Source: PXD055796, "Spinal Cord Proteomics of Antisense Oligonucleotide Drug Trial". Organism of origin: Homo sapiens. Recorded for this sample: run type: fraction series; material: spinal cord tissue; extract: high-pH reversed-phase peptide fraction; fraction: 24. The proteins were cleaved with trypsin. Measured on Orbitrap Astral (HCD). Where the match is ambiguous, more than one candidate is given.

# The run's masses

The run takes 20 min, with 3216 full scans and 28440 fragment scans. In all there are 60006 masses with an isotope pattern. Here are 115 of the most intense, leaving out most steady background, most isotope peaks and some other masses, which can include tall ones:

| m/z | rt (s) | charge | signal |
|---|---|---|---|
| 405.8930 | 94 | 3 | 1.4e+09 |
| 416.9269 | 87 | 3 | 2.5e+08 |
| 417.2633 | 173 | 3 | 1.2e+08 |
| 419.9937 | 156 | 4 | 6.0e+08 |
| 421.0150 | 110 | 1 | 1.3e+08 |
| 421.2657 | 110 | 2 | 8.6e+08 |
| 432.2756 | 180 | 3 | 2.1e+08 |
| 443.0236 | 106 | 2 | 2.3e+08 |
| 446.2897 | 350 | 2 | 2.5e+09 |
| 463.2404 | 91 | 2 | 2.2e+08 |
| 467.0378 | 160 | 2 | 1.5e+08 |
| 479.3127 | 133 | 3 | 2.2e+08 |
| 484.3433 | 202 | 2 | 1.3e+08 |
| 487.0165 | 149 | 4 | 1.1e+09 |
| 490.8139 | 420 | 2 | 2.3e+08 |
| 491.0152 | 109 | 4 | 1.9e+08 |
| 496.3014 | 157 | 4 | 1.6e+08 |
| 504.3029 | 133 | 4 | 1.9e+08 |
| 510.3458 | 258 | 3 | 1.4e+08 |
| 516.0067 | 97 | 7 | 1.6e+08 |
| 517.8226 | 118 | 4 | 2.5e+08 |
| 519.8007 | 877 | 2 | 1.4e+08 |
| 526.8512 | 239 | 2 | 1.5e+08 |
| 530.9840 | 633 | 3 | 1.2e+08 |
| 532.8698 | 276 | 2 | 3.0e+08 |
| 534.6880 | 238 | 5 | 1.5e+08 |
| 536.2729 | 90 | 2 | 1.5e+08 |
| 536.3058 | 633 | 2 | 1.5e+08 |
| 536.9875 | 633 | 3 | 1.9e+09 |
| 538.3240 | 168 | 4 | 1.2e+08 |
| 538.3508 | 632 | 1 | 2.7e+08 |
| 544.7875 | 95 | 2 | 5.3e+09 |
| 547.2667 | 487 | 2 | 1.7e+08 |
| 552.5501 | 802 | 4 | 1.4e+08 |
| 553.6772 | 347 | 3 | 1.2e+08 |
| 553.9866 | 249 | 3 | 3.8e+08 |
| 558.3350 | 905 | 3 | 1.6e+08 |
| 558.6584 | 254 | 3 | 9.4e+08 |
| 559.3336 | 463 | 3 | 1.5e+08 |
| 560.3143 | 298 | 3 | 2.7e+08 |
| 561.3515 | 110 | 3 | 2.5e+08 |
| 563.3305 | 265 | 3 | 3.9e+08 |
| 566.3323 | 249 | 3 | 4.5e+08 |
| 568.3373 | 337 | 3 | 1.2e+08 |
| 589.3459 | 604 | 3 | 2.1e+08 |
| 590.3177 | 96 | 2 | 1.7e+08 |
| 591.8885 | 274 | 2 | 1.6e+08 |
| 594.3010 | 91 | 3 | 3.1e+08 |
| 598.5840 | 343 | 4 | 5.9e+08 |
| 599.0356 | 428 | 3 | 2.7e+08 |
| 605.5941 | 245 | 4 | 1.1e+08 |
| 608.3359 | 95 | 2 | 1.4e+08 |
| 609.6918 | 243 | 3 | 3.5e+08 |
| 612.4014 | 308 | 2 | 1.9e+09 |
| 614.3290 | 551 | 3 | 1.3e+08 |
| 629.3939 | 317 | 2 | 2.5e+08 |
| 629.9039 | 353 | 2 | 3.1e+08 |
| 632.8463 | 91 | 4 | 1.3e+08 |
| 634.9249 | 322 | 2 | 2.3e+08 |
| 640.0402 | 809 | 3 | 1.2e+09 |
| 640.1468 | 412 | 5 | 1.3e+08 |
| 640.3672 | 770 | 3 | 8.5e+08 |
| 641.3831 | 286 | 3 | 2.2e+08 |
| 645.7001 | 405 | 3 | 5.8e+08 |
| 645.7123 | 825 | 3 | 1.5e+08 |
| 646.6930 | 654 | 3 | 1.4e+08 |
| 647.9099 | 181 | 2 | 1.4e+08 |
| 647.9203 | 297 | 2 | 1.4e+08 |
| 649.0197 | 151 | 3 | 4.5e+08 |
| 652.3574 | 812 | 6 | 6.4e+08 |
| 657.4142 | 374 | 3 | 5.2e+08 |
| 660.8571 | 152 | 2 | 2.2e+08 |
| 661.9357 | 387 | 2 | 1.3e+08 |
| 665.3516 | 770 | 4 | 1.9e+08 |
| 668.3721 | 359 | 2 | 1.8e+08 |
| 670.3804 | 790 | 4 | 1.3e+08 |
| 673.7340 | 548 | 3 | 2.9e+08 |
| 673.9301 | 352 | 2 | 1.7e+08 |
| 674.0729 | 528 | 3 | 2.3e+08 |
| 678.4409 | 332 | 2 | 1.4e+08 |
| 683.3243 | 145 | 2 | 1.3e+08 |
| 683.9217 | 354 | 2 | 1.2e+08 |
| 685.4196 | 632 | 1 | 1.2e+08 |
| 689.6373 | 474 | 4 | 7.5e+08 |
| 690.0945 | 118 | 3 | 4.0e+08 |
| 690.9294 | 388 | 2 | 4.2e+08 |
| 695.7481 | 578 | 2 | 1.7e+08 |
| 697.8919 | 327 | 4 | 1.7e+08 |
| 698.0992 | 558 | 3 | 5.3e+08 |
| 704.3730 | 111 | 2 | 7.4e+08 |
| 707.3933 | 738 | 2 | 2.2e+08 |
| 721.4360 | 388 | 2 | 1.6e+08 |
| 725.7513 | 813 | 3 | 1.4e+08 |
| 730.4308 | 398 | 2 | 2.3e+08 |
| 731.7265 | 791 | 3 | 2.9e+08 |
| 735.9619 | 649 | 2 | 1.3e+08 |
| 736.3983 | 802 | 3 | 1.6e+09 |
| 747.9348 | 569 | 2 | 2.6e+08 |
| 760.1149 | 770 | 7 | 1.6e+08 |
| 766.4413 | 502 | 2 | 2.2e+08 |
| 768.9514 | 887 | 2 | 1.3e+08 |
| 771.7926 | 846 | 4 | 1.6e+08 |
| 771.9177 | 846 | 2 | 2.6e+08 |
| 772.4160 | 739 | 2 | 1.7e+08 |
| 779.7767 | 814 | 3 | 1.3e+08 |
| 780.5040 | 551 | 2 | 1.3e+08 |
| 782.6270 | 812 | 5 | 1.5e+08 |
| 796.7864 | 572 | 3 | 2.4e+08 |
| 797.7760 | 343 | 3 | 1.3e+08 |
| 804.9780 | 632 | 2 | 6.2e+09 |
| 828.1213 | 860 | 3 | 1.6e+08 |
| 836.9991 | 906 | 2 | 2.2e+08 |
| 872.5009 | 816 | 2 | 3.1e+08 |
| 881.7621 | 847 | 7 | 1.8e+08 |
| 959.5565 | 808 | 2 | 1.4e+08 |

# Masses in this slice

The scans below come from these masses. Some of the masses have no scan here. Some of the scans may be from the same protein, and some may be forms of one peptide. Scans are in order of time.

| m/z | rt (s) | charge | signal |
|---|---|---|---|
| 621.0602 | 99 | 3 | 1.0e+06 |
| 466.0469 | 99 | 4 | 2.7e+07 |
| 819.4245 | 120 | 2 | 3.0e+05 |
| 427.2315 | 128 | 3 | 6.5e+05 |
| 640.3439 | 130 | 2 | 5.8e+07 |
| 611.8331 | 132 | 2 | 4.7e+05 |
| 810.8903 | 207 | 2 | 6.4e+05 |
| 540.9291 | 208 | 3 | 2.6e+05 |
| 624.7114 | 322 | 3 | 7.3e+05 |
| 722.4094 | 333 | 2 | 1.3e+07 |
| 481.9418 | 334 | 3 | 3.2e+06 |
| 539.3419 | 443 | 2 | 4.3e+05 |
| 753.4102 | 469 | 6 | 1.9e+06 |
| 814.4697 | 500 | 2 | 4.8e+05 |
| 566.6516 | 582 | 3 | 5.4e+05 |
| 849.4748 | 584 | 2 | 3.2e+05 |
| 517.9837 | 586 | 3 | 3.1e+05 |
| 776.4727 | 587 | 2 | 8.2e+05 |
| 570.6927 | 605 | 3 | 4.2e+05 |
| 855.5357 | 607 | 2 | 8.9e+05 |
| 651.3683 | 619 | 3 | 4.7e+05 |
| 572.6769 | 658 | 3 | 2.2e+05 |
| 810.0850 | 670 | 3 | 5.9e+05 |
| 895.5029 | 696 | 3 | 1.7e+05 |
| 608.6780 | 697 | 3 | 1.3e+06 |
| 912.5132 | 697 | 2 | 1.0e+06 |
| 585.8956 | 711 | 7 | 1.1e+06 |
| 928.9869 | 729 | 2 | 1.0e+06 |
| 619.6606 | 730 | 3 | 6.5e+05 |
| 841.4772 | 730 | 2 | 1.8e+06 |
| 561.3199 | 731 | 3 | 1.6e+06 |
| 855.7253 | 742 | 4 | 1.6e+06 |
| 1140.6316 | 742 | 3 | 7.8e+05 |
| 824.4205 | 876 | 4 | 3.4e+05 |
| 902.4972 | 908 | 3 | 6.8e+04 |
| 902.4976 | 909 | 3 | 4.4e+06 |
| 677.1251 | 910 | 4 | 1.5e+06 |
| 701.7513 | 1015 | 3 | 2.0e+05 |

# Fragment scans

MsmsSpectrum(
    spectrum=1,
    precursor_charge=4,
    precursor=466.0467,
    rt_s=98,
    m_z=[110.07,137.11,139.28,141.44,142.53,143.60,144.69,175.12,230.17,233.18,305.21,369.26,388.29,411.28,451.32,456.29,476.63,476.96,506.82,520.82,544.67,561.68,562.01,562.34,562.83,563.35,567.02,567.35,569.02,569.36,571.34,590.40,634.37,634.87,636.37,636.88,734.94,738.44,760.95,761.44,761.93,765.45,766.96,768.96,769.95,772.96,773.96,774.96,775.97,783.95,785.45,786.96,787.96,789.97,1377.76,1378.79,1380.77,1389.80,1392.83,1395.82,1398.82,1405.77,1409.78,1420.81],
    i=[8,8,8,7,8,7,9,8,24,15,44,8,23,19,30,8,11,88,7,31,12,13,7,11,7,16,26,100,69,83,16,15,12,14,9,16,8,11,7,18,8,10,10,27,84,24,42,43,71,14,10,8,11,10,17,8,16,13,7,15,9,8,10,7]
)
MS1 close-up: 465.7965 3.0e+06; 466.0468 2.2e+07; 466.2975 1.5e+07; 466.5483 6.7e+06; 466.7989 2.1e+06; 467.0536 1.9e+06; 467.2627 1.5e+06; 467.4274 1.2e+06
Putative IDs:
* (tmtpro)-K(tmtpro)SSETLRK(tmtpro) | 0.90
Fragment annotation: tag ion (305.21) | b4++ (520.82) | y1+ (451.32) | y4++ (411.28) | b5++ (571.34) | y2-NH3+ (590.40) | b5-H2O++ (562.34) | b1++ (369.26) | b3++ (456.29) | y7++ (562.83)

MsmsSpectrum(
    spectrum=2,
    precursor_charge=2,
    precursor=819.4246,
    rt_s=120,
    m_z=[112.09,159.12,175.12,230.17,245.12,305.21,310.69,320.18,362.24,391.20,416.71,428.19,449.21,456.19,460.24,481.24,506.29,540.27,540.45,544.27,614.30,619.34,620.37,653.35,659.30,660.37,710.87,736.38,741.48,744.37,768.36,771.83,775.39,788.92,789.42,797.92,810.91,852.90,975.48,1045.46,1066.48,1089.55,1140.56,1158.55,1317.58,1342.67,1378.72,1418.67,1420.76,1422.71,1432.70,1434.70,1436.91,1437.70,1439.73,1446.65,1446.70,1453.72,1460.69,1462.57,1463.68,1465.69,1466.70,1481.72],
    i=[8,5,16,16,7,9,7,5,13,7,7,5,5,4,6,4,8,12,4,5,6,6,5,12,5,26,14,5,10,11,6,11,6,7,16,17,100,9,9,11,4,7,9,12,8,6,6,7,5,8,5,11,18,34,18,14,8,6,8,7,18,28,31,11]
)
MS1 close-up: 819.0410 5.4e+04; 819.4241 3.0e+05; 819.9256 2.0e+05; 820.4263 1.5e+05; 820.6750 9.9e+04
Putative IDs:
* (tmtpro)-GGSRGEEVGELSR with an M+1 precursor | 0.70
* none of these | 0.30
Fragment annotation: y6+ (660.37) | y1+ (175.12) | y7+ (789.42) | b1+ (362.24) | tag ion (305.21) | y9+ (975.48) | Imm-R-NH3 (112.09) | b3+ (506.29) | y2-NH3+ (245.12) | y5-NH3+ (544.27)

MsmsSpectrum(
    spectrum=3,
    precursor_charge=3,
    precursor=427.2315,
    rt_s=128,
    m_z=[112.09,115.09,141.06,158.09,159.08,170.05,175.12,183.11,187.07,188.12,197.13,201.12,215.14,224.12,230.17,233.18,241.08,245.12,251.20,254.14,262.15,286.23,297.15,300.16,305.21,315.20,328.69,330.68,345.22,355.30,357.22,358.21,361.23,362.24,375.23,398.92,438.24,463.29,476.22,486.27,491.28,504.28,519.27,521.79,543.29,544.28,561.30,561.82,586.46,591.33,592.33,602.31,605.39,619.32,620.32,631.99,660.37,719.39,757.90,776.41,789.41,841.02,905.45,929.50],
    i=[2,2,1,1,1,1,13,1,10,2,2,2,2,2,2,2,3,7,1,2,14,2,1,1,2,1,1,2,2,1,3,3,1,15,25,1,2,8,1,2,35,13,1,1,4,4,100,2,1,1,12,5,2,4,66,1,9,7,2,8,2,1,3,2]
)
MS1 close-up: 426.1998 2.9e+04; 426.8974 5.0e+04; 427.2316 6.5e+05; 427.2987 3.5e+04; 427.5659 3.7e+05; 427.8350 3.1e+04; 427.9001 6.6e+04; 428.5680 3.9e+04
Putative IDs:
* (tmtpro)-GEEVGELSR | 0.99
Fragment annotation: y5+ (561.30) | b3+ (620.32) | b2+ (491.28) | y3+ (375.23) | b1+ (362.24) | y2+ (262.15) | y4+ (504.28) | y1+ (175.12) | a3+ (592.33) | internal GE (187.07) | y6+ (660.37) | a2+ (463.29) | b5+ (776.41) | b4+ (719.39) | y2-NH3+ (245.12) | b3-H2O+ (602.31) | y5-NH3+ (544.28) | y5-H2O+ (543.29) | y3-H2O+ (357.22) | y3-NH3+ (358.21) | b6+ (905.45) | internal LS (201.12) | y4-H2O+ (486.27) | y7+ (789.41) | y3++ (188.12) | tag ion (305.21) | Imm-R-NH3 (112.09) | y6++ (330.68) | internal GE-CO (159.08) | internal LS-H2O (183.11) | internal GEL (300.16) | y1-NH3+ (158.09)

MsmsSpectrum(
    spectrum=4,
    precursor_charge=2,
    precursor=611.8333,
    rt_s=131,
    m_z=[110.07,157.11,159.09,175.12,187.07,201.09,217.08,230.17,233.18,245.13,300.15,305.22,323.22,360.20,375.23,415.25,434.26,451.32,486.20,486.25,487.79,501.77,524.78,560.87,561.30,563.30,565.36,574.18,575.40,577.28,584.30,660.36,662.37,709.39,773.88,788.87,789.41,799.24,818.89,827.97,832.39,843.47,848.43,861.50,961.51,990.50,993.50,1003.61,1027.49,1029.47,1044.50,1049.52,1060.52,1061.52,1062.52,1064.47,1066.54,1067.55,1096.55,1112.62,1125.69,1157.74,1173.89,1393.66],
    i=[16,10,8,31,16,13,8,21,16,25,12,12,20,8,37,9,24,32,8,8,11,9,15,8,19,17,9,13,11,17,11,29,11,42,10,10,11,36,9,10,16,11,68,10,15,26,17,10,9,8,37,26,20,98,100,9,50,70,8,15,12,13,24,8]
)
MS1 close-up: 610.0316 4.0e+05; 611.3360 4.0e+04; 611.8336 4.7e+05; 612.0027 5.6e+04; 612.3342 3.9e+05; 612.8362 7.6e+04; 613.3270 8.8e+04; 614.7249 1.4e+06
Relative to scan 3, this peptide measures about 57.02 Da lighter. The peaks in common include scan 3's y1+, y3+, y5+, y6+ and y7+. Moved by the same mass: scan 3's b2+ to 434.26 (b1+ here), b3+ to 563.30 (b2+ here), b6+ to 848.43 (b5+ here).
Putative IDs:
* (tmtpro)-EEVGELSR | 0.99
Fragment annotation: b5+ (848.43) | y3+ (375.23) | y1+ (175.12) | y6+ (660.36) | y2-NH3+ (245.13) | b1+ (434.26) | y5+ (561.30) | b2+ (563.30) | b6+ (961.51) | internal GEL (300.15) | y7+ (789.41)

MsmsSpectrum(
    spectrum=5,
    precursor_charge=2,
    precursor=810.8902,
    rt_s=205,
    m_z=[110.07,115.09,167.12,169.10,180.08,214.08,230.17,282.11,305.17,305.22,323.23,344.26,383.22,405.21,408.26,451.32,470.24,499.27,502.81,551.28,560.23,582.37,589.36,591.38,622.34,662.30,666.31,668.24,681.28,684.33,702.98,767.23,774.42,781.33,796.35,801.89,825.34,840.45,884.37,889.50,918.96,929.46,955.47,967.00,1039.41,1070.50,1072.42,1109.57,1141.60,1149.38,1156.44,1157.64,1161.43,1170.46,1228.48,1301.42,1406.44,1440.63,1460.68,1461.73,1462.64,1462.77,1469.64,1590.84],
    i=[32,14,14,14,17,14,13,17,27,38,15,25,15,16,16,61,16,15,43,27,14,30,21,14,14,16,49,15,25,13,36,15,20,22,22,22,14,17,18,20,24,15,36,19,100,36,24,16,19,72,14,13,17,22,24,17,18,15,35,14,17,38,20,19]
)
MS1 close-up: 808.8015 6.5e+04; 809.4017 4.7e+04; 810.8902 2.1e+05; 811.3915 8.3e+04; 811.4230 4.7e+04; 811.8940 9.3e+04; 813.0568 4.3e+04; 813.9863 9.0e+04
Putative IDs:
* (tmtpro)-MDDDEEMK(tmtpro) | 0.95
Fragment annotation: b6+ (1039.41) | y1+ (451.32) | b3+ (666.31) | tag ion (305.22) | y5+ (955.47) | y6+ (1070.50) | y2+ (582.37) | b2+ (551.28) | b4+ (781.33) | b7+ (1170.46) | precursor-H2O++ (801.89) | y4+ (840.45) | a1+ (408.26)

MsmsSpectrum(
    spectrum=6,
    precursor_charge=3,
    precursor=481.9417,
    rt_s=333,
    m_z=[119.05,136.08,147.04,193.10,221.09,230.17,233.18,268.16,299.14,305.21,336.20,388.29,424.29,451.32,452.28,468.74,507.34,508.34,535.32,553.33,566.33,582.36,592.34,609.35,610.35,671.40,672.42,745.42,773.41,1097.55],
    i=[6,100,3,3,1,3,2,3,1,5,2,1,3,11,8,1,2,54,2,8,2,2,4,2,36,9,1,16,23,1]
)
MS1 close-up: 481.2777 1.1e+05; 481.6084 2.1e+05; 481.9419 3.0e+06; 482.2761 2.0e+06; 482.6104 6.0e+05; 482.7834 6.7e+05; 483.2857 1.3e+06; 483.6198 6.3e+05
Putative IDs:
* (tmtpro)-FTGYYGK(tmtpro) | 0.99
Fragment annotation: Imm-Y (136.08) | y2+ (508.34) | b3+ (610.35) | b4+ (773.41) | a4+ (745.42) | y1+ (451.32) | y3+ (671.40) | b1+ (452.28) | b2+ (553.33) | tag ion (305.21) | b3-H2O+ (592.34) | internal GY-CO (193.10) | a1+ (424.29) | a3+ (582.36) | y3++ (336.20) | b2-H2O+ (535.32) | internal GY (221.09)

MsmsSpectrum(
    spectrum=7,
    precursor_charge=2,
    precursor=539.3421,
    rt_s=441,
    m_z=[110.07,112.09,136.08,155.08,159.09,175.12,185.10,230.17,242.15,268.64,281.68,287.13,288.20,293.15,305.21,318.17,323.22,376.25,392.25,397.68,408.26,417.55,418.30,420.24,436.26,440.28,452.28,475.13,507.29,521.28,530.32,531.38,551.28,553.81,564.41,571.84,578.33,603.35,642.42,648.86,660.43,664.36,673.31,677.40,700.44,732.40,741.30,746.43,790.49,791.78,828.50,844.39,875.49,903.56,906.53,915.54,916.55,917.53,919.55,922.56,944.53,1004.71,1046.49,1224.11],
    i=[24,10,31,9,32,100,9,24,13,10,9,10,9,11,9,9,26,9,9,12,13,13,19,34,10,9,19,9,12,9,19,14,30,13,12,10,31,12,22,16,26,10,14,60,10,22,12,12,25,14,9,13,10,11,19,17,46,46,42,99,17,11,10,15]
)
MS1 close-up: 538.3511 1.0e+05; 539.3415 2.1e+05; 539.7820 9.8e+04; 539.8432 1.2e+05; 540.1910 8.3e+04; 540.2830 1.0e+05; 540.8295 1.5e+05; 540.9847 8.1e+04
Putative IDs:
* (tmtpro)-MAAVLLR | 0.95
Fragment annotation: y1+ (175.12) | b4+ (677.40) | b3+ (578.33) | b5+ (790.49) | y6+ (642.42) | a1+ (408.26) | internal AAV (242.15) | b2+ (507.29) | b6+ (903.56) | Imm-R-NH3 (112.09) | b1+ (436.26) | tag ion (305.21) | y2+ (288.20)

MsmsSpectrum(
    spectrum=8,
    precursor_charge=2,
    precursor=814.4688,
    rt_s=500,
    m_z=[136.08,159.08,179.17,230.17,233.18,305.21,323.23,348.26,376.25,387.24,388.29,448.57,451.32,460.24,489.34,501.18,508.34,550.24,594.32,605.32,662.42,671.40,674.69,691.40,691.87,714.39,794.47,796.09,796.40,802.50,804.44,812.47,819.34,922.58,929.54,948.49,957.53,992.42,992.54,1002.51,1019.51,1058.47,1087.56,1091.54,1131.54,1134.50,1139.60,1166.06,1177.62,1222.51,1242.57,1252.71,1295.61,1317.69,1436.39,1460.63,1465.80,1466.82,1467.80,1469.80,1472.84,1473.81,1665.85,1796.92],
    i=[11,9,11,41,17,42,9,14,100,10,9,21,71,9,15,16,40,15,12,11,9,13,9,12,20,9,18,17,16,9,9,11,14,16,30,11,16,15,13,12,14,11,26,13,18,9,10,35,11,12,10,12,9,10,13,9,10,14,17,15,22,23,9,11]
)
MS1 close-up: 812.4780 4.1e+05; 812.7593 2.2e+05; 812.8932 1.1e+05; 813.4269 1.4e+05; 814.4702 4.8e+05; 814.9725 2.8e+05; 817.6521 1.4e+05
Against scan 6, this peptide measures about 184.12 Da heavier. The peaks in common include scan 6's y1+, y2+ and y3+. Shifted by that mass: scan 6's b3+ to 794.47 (b5+ here), b4+ to 957.53 (b6+ here).
Putative IDs:
* (tmtpro)-AIFTGYYGK(tmtpro) | 0.99
Fragment annotation: b1+ (376.25) | y1+ (451.32) | tag ion (305.21) | y2+ (508.34) | a6+ (929.54) | b5+ (794.47) | b6+ (957.53) | b2+ (489.34) | a1+ (348.26) | y6+ (992.54) | y3+ (671.40) | y8+ (1252.71) | Imm-Y (136.08) | b8+ (1177.62) | y7+ (1139.60)

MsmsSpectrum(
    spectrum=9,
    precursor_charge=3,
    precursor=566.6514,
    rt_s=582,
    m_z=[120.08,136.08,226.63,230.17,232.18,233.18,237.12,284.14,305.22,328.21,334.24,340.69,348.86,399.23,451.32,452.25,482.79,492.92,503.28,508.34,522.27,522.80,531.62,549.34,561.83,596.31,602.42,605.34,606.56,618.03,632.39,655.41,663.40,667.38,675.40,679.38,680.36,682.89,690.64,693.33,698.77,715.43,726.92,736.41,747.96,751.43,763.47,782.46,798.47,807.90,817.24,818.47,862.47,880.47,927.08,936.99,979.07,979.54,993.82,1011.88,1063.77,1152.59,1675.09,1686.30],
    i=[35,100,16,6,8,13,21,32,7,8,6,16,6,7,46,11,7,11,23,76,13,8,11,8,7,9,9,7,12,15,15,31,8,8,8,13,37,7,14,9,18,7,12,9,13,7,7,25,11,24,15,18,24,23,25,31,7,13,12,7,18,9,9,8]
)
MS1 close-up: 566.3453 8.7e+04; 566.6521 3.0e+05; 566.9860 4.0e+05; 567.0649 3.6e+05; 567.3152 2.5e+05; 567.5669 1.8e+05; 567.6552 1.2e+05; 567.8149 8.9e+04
Putative IDs:
* (tmtpro)-M(ox)DLVTYFGK(tmtpro) | 0.99
Fragment annotation: Imm-Y (136.08) | y2+ (508.34) | y1+ (451.32) | b3+ (680.36) | Imm-F (120.08) | y3+ (655.41) | b5-H2O+ (862.47) | b5+ (880.47) | b2-CH4SO+ (503.28) | y4+ (818.47) | b6-CH4SO+ (979.54) | b1+ (452.25) | y3++ (328.21) | b4-CH4SO+ (715.43) | tag ion (305.22)

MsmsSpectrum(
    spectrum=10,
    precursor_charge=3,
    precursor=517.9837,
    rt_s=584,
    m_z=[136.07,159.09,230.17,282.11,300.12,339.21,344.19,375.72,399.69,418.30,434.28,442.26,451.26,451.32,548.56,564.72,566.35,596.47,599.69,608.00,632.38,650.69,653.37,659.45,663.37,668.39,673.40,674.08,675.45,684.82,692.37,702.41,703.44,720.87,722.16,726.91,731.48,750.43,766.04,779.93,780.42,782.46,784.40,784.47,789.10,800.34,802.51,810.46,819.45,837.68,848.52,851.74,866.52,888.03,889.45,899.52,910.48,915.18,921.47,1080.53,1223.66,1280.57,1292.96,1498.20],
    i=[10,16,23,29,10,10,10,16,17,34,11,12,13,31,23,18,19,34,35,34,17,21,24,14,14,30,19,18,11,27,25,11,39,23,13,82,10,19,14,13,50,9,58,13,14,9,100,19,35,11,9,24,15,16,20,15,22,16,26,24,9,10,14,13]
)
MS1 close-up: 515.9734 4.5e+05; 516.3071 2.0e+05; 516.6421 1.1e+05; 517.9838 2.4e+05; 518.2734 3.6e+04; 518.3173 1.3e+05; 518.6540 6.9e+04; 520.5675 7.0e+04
Putative IDs:
* (tmtpro)-LVWVPSDK(tmtpro) | 0.98
Fragment annotation: b4+ (802.51) | b3+ (703.44) | b1+ (418.30) | y1+ (451.32) | internal PSD-H2O (282.11) | y3+ (653.37) | y4+ (750.43) | y2+ (566.35) | y4++ (375.72) | Imm-W (159.09) | a3+ (675.45) | internal PSD (300.12)

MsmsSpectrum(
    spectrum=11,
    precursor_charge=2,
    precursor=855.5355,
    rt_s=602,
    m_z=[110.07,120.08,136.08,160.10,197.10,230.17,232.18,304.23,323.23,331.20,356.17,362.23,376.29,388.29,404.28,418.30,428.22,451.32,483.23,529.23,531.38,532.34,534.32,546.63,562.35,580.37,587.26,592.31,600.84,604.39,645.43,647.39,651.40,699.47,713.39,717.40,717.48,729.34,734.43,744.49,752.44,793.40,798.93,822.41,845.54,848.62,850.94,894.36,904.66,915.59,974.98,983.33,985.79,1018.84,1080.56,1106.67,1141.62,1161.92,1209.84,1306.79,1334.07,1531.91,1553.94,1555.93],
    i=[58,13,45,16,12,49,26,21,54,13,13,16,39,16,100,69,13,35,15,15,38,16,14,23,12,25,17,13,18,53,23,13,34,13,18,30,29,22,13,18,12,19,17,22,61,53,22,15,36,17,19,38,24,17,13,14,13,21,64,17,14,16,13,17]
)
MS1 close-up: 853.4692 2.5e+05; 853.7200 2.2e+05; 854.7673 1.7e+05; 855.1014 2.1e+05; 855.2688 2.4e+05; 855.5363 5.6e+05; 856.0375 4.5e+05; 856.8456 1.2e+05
Putative IDs:
* (tmtpro)-VISLQLTAEK(tmtpro) | 0.99
Fragment annotation: b1+ (404.28) | b5+ (845.54) | b3+ (604.39) | a1+ (376.29) | y1+ (451.32) | y3+ (651.40) | b4+ (717.48) | y2+ (580.37) | y9+ (1306.79) | y7+ (1106.67) | y4-H2O+ (734.43) | b4-H2O+ (699.47) | y2-H2O+ (562.35) | y4+ (752.44)

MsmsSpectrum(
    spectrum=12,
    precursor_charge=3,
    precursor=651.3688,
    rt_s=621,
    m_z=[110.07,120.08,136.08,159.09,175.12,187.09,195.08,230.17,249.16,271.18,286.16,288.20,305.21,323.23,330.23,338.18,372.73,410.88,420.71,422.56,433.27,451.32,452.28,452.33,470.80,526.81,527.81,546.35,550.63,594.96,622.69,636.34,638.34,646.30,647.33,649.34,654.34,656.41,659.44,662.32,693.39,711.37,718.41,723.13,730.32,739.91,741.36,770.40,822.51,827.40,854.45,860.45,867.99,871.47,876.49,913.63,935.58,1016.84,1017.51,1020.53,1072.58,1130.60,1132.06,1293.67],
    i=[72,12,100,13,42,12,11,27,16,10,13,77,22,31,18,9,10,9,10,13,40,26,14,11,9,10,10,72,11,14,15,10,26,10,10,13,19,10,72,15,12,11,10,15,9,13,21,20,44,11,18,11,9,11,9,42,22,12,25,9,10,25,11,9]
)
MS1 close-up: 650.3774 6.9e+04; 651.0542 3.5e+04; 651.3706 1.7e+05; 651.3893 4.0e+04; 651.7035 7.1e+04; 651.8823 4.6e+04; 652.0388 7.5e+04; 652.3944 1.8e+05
Putative IDs:
* (tmtpro)-QLIYLYLSHNDIR | 0.99
Fragment annotation: Imm-Y (136.08) | y2+ (288.20) | b3+ (659.44) | Imm-H (110.07) | b2+ (546.35) | b4+ (822.51) | y1+ (175.12) | b1+ (433.27) | y10-H2O++ (638.34) | y8+ (1017.51) | y9+ (1130.60) | tag ion (305.21) | b5+ (935.58) | y6+ (741.36) | y5+ (654.34) | y7+ (854.45) | y2-NH3+ (271.18) | b9++ (718.41) | y10++ (647.33) | internal LSH (338.18) | y10+ (1293.67)

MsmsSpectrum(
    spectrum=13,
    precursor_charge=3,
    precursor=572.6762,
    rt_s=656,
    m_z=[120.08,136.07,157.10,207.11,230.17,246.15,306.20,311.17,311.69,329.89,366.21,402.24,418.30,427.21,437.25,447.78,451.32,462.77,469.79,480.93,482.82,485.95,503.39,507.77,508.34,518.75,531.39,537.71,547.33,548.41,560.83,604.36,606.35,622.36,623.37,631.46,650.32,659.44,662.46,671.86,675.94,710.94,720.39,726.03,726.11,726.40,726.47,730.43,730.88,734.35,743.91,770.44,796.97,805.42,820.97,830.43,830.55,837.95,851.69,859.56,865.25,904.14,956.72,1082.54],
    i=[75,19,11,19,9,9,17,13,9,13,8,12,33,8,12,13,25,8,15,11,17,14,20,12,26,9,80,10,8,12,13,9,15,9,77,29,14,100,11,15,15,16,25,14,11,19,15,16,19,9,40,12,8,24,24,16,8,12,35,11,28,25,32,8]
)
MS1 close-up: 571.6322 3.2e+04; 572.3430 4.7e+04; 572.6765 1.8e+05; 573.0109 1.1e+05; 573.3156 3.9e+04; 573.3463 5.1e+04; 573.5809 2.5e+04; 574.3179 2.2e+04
Putative IDs:
* (tmtpro)-LLQISSFN(deam)GK(tmtpro) | 0.98
Fragment annotation: b3+ (659.44) | b2+ (531.39) | y3+ (623.37) | Imm-F (120.08) | b1+ (418.30) | a3+ (631.46) | y2+ (508.34) | y1+ (451.32) | a2+ (503.39) | y3-NH3+ (606.35) | y4+ (770.44) | b5+ (859.56)

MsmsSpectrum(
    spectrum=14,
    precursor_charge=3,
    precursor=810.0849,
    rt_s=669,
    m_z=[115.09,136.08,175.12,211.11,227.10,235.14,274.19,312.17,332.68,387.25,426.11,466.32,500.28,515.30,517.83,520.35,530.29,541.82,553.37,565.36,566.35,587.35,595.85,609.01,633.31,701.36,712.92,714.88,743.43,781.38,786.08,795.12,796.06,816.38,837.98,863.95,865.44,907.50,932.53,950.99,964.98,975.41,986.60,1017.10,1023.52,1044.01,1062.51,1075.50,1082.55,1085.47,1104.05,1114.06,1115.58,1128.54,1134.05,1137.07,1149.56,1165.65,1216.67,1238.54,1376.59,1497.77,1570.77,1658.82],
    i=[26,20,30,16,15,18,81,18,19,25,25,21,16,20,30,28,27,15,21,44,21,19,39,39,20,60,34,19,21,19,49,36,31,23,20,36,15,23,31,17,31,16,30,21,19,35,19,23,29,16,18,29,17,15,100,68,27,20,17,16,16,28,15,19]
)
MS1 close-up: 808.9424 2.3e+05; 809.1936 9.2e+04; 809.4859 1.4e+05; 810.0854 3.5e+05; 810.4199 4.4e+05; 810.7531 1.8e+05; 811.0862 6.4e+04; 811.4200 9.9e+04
Putative IDs:
* (tmtpro)-FLRPMLQYVC(cam)DNSPEVR | 0.99
Fragment annotation: y2+ (274.19) | y6+ (701.36) | b2+ (565.36) | b7++ (595.85) | b5-NH3+ (932.53) | b13++ (964.98) | y1+ (175.12) | y9+ (1075.50) | y7+ (816.38) | Imm-Y (136.08) | b7-NH3++ (587.35) | y10+ (1238.54) | y4+ (500.28)

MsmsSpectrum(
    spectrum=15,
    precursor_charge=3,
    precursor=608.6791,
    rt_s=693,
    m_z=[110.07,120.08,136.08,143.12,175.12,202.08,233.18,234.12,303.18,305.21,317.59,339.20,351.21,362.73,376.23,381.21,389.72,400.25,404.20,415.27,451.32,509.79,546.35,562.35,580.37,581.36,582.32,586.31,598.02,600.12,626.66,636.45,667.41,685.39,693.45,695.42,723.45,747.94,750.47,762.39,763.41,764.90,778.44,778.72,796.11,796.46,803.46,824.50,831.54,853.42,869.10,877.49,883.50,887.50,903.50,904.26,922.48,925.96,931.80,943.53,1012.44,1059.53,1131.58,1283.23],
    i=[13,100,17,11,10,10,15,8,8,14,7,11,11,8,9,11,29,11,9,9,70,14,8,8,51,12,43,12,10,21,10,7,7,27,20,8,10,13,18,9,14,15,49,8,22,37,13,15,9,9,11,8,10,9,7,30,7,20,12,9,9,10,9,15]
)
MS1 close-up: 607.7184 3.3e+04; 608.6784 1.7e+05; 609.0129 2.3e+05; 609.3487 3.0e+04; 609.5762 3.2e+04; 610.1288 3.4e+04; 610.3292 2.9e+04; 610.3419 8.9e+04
Putative IDs:
* (tmtpro)-YNITFMGLEK(tmtpro) | 0.99
Fragment annotation: Imm-F (120.08) | y1+ (451.32) | y2+ (580.37) | b4-H2O+ (778.44) | b2+ (582.32) | b4+ (796.46) | y3+ (693.45) | y4+ (750.47) | Imm-Y (136.08) | tag ion (305.21) | b7+ (1131.58) | b5+ (943.53) | b3+ (695.42) | y2-H2O+ (562.35) | a3+ (667.41)

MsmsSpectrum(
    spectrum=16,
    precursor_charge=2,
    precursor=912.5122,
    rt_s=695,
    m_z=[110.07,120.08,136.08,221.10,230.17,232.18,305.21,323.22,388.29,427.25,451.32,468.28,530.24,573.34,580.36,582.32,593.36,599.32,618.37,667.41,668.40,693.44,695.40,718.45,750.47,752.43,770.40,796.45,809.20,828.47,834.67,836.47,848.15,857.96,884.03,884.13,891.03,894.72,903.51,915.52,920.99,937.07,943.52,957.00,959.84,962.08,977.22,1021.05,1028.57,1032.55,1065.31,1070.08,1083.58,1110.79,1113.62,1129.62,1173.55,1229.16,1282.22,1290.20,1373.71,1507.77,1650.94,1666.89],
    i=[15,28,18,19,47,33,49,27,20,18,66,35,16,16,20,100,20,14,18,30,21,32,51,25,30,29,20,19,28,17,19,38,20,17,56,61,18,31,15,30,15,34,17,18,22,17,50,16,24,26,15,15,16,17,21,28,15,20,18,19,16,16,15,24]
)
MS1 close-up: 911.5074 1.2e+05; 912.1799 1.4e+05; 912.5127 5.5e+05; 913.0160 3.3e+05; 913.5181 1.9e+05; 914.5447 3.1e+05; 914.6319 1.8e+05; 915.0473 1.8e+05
The same neutral mass as scan 15, at another charge and at about the same time. Recurring here: that scan's b2+, b3+, b4+, b5+, y1+, y3+ and y4+.
Putative IDs:
* (tmtpro)-YNITFMGLEK(tmtpro) | 0.99
Fragment annotation: b2+ (582.32) | y1+ (451.32) | b3+ (695.40) | tag ion (305.21) | b1+ (468.28) | y3+ (693.44) | a3+ (667.41) | a5+ (915.52) | y4+ (750.47) | y7+ (1129.62) | Imm-F (120.08) | y6+ (1028.57) | y2+ (580.36) | b4+ (796.45) | Imm-Y (136.08) | b5+ (943.52) | b9+ (1373.71) | precursor-H2O++ (903.51)

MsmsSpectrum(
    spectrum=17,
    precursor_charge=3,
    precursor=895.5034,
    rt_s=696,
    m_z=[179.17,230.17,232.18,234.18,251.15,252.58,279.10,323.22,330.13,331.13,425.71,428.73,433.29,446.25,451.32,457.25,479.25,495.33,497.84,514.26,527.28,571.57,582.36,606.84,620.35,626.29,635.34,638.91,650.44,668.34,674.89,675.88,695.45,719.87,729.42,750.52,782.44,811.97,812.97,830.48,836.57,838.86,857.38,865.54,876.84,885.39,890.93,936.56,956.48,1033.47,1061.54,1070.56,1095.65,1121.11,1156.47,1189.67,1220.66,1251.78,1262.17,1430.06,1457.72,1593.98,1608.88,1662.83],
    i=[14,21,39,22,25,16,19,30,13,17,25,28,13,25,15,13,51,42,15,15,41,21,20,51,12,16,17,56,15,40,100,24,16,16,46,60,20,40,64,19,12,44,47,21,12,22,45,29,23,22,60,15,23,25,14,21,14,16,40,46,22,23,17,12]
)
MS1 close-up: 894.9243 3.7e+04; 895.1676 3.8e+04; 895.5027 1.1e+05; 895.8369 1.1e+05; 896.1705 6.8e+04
Putative IDs:
* (tmtpro)-VK(tmtpro)WPNDIYYSDLMK(tmtpro) | 0.90
Fragment annotation: b6++ (674.89) | b8++ (812.97) | y2+ (582.36) | y3+ (695.45) | y1+ (451.32) | b2+ (836.57) | y11+ (1662.83)

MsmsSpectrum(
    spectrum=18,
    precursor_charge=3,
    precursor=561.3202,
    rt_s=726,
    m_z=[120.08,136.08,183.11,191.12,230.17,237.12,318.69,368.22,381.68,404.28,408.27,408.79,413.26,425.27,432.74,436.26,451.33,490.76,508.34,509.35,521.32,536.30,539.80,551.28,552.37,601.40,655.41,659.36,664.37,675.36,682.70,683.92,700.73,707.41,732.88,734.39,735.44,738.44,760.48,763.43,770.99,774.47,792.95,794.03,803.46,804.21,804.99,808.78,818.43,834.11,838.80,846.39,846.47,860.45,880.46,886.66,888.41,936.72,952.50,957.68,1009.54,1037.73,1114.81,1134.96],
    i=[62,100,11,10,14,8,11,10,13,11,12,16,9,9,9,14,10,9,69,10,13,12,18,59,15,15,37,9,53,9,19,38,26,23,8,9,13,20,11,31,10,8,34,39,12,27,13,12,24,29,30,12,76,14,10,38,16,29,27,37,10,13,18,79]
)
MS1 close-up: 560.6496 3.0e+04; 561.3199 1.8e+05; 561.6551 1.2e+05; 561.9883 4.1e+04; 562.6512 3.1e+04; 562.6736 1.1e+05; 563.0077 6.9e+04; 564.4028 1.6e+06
Against scan 9, this peptide measures about 15.99 Da lighter. The peaks in common include scan 9's y1+, y2+ and y3+. Shifted by that mass: scan 9's b1+ to 436.26, b3+ to 664.37.
Putative IDs:
* (tmtpro)-MDLVTYFGK(tmtpro) | 0.99
Fragment annotation: Imm-Y (136.08) | b5-H2O+ (846.47) | y2+ (508.34) | Imm-F (120.08) | b2+ (551.28) | b3+ (664.37) | y3+ (655.41) | b4+ (763.43) | b1+ (436.26) | a4+ (735.44) | b6-H2O+ (1009.54) | y1+ (451.33)

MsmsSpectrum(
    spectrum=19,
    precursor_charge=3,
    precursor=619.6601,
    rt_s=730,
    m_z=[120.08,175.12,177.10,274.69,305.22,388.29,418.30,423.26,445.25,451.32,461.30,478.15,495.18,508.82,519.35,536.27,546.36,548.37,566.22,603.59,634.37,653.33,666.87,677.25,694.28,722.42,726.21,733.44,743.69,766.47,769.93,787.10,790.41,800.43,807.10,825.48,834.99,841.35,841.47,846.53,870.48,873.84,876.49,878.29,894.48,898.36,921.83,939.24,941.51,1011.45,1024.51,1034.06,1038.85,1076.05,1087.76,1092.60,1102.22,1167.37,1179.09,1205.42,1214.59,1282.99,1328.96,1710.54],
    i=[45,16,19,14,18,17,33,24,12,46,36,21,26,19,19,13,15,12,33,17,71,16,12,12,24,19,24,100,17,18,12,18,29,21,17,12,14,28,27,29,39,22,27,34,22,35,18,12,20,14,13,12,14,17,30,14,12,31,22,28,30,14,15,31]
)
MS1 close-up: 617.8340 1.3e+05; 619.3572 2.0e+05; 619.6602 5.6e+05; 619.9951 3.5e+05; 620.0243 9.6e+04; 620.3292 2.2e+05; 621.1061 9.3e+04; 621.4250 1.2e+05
Putative IDs:
* (tmtpro)-ITDVIIGFQAC(cam)C(cam)R | 0.99
Fragment annotation: b4+ (733.44) | b3+ (634.37) | Imm-F (120.08) | y7+ (898.36) | y4+ (566.22) | b1+ (418.30) | b5+ (846.53) | y6+ (841.35) | y3+ (495.18) | y5+ (694.28) | y3-NH3+ (478.15) | b2+ (519.35) | tag ion (305.22) | y1+ (175.12) | y8+ (1011.45) | y5-NH3+ (677.25)

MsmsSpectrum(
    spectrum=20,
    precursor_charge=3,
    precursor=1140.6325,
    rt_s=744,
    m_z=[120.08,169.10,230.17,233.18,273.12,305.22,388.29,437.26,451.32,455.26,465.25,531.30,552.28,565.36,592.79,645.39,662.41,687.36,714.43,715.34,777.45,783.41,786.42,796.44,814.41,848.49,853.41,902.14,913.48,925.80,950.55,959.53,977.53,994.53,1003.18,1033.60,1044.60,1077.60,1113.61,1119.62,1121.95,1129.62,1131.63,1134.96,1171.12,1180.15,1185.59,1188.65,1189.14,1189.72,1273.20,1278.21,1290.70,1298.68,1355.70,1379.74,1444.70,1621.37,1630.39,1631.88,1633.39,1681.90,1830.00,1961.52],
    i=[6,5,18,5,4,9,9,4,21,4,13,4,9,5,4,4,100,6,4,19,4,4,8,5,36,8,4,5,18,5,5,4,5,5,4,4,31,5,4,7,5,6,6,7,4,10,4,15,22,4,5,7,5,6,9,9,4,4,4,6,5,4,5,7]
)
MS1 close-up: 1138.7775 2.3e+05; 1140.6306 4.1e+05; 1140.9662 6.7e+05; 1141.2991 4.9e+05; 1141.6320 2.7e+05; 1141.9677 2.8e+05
Putative IDs:
* (tmtpro)-C(cam)SYVVTNGLGINVFK(tmtpro)DPVADPNK(tmtpro) | 0.99
Fragment annotation: y3+ (662.41) | b4+ (814.41) | y7+ (1044.60) | y1+ (451.32) | b3+ (715.34) | b5+ (913.48) | b16++ (1188.65) | b1+ (465.25) | b16-NH3++ (1180.15) | tag ion (305.22) | b20++ (1379.74) | b10+ (1355.70) | b2+ (552.28) | a4+ (786.42) | y5+ (848.49) | precursor-NH3+++ (1134.96) | b18-NH3++ (1278.21) | Imm-F (120.08) | b9+ (1298.68) | y2+ (565.36) | b13+ (1681.90) | b8+ (1185.59) | a1+ (437.26) | y4+ (777.45) | internal TNG (273.12) | y3-NH3+ (645.39)

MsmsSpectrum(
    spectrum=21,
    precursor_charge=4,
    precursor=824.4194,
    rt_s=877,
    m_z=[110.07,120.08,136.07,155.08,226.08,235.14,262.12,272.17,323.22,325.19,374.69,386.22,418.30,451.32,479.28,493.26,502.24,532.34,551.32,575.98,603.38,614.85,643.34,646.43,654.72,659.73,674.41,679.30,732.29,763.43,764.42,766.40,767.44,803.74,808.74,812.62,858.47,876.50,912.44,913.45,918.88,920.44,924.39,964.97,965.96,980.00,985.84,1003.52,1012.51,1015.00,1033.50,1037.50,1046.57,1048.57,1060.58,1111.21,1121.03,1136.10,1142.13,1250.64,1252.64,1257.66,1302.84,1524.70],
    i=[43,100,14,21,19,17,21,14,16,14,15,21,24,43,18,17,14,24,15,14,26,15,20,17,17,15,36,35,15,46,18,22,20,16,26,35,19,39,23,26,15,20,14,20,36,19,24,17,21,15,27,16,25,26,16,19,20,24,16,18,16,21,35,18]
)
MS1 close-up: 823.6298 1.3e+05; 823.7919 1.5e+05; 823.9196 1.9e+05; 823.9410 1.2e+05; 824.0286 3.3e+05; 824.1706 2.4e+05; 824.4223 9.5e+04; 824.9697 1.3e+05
Putative IDs:
* (tmtpro)-LTEDLFNQVPGIHC(cam)NPLQGAMYAFPR with an M+2 precursor | 0.75
* none of these | 0.25
Fragment annotation: Imm-F (120.08) | b4+ (763.43) | Imm-H (110.07) | b5+ (876.50) | internal PGIHC(cam)N (679.30) | y8+ 13C (913.45) | b1+ (418.30) | y8+ (912.44) | y17++ (964.97) | y11+ (1250.64) | y13+ (1524.70) | y2+ (272.17) | internal QVP (325.19) | Imm-Y (136.07)

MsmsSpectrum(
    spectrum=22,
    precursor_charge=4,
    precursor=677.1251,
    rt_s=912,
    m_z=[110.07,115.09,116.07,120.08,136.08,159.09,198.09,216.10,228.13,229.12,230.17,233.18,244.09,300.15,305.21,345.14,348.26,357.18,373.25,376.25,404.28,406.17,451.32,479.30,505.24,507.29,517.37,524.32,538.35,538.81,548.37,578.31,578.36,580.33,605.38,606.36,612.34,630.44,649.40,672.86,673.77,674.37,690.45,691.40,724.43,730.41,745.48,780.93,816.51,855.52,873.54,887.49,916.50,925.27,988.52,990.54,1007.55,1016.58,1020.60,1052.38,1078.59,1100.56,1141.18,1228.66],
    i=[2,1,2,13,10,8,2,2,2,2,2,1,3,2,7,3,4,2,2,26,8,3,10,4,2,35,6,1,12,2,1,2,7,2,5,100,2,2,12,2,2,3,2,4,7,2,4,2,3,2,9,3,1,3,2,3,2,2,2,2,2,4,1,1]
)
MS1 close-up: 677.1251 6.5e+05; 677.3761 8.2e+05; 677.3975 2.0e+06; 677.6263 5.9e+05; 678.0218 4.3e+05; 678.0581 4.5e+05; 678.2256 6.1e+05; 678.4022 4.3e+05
Putative IDs:
* (tmtpro)-VLLDAGFTNELVQNYWSK(tmtpro) | 0.99
Fragment annotation: Imm-F (120.08) | y2+ (538.35) | Imm-Y (136.08) | y1+ (451.32) | b6+ (873.54) | Imm-W (159.09) | b1+ (404.28) | y3+ (724.43) | tag ion (305.21) | b2+ (517.37) | b4+ (745.48) | internal TNE (345.14) | internal QNY (406.17) | internal DAG (244.09) | y4+ (887.49) | b5+ (816.51) | precursor-NH3++++ (672.86) | b3+ (630.44) | b6-H2O+ (855.52) | internal VQNY (505.24) | internal LDA (300.15) | b7+ (1020.60) | internal NEL (357.18) | y7+ (1228.66)

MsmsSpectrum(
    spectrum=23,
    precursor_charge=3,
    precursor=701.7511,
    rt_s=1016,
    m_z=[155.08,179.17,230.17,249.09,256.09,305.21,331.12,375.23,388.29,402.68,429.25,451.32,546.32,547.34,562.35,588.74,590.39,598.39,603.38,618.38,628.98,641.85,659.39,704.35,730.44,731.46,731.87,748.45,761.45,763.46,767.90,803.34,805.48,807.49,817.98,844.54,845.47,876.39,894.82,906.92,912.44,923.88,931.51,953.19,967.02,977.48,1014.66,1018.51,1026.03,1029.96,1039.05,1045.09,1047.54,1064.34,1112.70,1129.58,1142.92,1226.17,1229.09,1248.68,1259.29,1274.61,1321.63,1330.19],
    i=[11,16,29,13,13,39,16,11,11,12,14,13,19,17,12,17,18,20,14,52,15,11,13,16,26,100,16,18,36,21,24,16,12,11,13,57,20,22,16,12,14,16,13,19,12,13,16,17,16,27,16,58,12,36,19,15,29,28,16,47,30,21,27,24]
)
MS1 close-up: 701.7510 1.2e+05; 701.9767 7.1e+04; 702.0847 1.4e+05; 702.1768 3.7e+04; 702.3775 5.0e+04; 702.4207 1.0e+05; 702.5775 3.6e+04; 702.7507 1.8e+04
Putative IDs:
* (tmtpro)-ELAILLGMLDPAE(-h2o)K(tmtpro) | 0.50
* (tmtpro)-ELAILLGMLD(-h2o)PAEK(tmtpro) | 0.35
The fragments leave the site open.
Fragment annotation under the best match: b4+ (731.46) | b5+ (844.54) | b3+ (618.38) | tag ion (305.21) | y4+ (730.44) | y5+ (845.47) | a3+ (590.39) | b2+ (547.34) | b7+ (1014.66) | y8-NH3+ (1129.58) | y1+ (451.32) | y2+ (562.35)

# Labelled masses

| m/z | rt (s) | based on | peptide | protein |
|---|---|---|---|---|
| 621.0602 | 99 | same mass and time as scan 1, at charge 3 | (tmtpro)-K(tmtpro)SSETLRK(tmtpro) | CNP |
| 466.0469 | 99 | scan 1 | (tmtpro)-K(tmtpro)SSETLRK(tmtpro) | CNP |
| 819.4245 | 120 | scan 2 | (tmtpro)-GGSRGEEVGELSR with an M+1 precursor (uncertain) | CNP, if the peptide is right |
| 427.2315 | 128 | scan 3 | (tmtpro)-GEEVGELSR | CNP |
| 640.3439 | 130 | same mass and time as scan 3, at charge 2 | (tmtpro)-GEEVGELSR | CNP |
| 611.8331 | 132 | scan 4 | (tmtpro)-EEVGELSR | CNP |
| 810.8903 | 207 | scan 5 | (tmtpro)-MDDDEEMK(tmtpro) | USP9X (or a close relative) |
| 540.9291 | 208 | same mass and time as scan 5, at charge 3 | (tmtpro)-MDDDEEMK(tmtpro) | USP9X (or a close relative) |
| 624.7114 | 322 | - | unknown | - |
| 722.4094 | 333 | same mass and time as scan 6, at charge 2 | (tmtpro)-FTGYYGK(tmtpro) | CNP |
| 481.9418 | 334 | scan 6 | (tmtpro)-FTGYYGK(tmtpro) | CNP |
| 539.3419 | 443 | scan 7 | (tmtpro)-MAAVLLR | IPO5 |
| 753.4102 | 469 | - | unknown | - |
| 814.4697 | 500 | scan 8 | (tmtpro)-AIFTGYYGK(tmtpro) | CNP |
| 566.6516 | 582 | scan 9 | (tmtpro)-M(ox)DLVTYFGK(tmtpro) | CNP |
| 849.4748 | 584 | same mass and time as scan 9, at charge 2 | (tmtpro)-M(ox)DLVTYFGK(tmtpro) | CNP |
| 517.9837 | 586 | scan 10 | (tmtpro)-LVWVPSDK(tmtpro) | MYH9 |
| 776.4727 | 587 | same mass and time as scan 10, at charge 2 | (tmtpro)-LVWVPSDK(tmtpro) | MYH9 |
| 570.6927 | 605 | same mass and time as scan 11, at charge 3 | (tmtpro)-VISLQLTAEK(tmtpro) | PRDX6 |
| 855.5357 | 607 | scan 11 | (tmtpro)-VISLQLTAEK(tmtpro) | PRDX6 |
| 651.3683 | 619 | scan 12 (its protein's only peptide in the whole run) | (tmtpro)-QLIYLYLSHNDIR | CHAD (rests on one peptide) |
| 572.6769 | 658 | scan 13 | (tmtpro)-LLQISSFN(deam)GK(tmtpro) | USP9X (or a close relative) |
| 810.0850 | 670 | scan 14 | (tmtpro)-FLRPMLQYVC(cam)DNSPEVR | IPO5 |
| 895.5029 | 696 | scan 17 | (tmtpro)-VK(tmtpro)WPNDIYYSDLMK(tmtpro) | HLCS |
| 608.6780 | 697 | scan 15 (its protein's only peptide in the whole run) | (tmtpro)-YNITFMGLEK(tmtpro) | HDAC11 (rests on one peptide) |
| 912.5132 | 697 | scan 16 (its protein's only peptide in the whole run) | (tmtpro)-YNITFMGLEK(tmtpro) | HDAC11 (rests on one peptide) |
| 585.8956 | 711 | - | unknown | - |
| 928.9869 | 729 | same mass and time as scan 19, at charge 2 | (tmtpro)-ITDVIIGFQAC(cam)C(cam)R | MYH9 |
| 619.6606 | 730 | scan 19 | (tmtpro)-ITDVIIGFQAC(cam)C(cam)R | MYH9 |
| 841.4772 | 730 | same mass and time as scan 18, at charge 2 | (tmtpro)-MDLVTYFGK(tmtpro) | CNP |
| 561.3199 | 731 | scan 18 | (tmtpro)-MDLVTYFGK(tmtpro) | CNP |
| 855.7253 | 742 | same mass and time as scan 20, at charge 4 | (tmtpro)-C(cam)SYVVTNGLGINVFK(tmtpro)DPVADPNK(tmtpro) | NAMPT |
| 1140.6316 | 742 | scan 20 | (tmtpro)-C(cam)SYVVTNGLGINVFK(tmtpro)DPVADPNK(tmtpro) | NAMPT |
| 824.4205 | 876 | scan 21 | (tmtpro)-LTEDLFNQVPGIHC(cam)NPLQGAMYAFPR with an M+2 precursor (uncertain) | GPT2, if the peptide is right |
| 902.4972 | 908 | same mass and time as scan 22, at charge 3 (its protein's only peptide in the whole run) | (tmtpro)-VLLDAGFTNELVQNYWSK(tmtpro) | CACNA2D1 (rests on one peptide) |
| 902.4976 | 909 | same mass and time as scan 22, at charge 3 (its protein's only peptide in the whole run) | (tmtpro)-VLLDAGFTNELVQNYWSK(tmtpro) | CACNA2D1 (rests on one peptide) |
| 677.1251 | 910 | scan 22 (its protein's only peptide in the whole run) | (tmtpro)-VLLDAGFTNELVQNYWSK(tmtpro) | CACNA2D1 (rests on one peptide) |
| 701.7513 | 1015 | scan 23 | (tmtpro)-ELAILLGMLDPAE(-h2o)K(tmtpro) (site uncertain) | PRDX6 |

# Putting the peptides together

- Scans 1, 3, 4, 6, 8, 9 and 18: 6 peptides of 2',3'-cyclic-nucleotide 3'-phosphodiesterase (CNP, P09543). These scans cover residues 197-204, 236-244, 361-369 and 392-400 of its 421 residues. Scan 2 may belong here too.
- Scans 5 and 13: 2 peptides of Ubiquitin carboxyl-terminal hydrolase 9X (USP9X, Q93008). These scans cover residues 342-351 and 1910-1917 of its 2554 residues. Each could also come from a close relative.
- Scans 7 and 14: 2 peptides of Importin-5 (IPO5, O00410). These scans cover residues 61-67 and 906-922 of its 1097 residues.
- Scans 10 and 19: 2 peptides of Myosin-9 (MYH9, P35579). These scans cover residues 31-38 and 779-791 of its 1960 residues.
- Scans 11 and 23: 2 peptides of Peroxiredoxin-6 (PRDX6, P30041). These scans cover residues 109-122 and 164-173 of its 224 residues.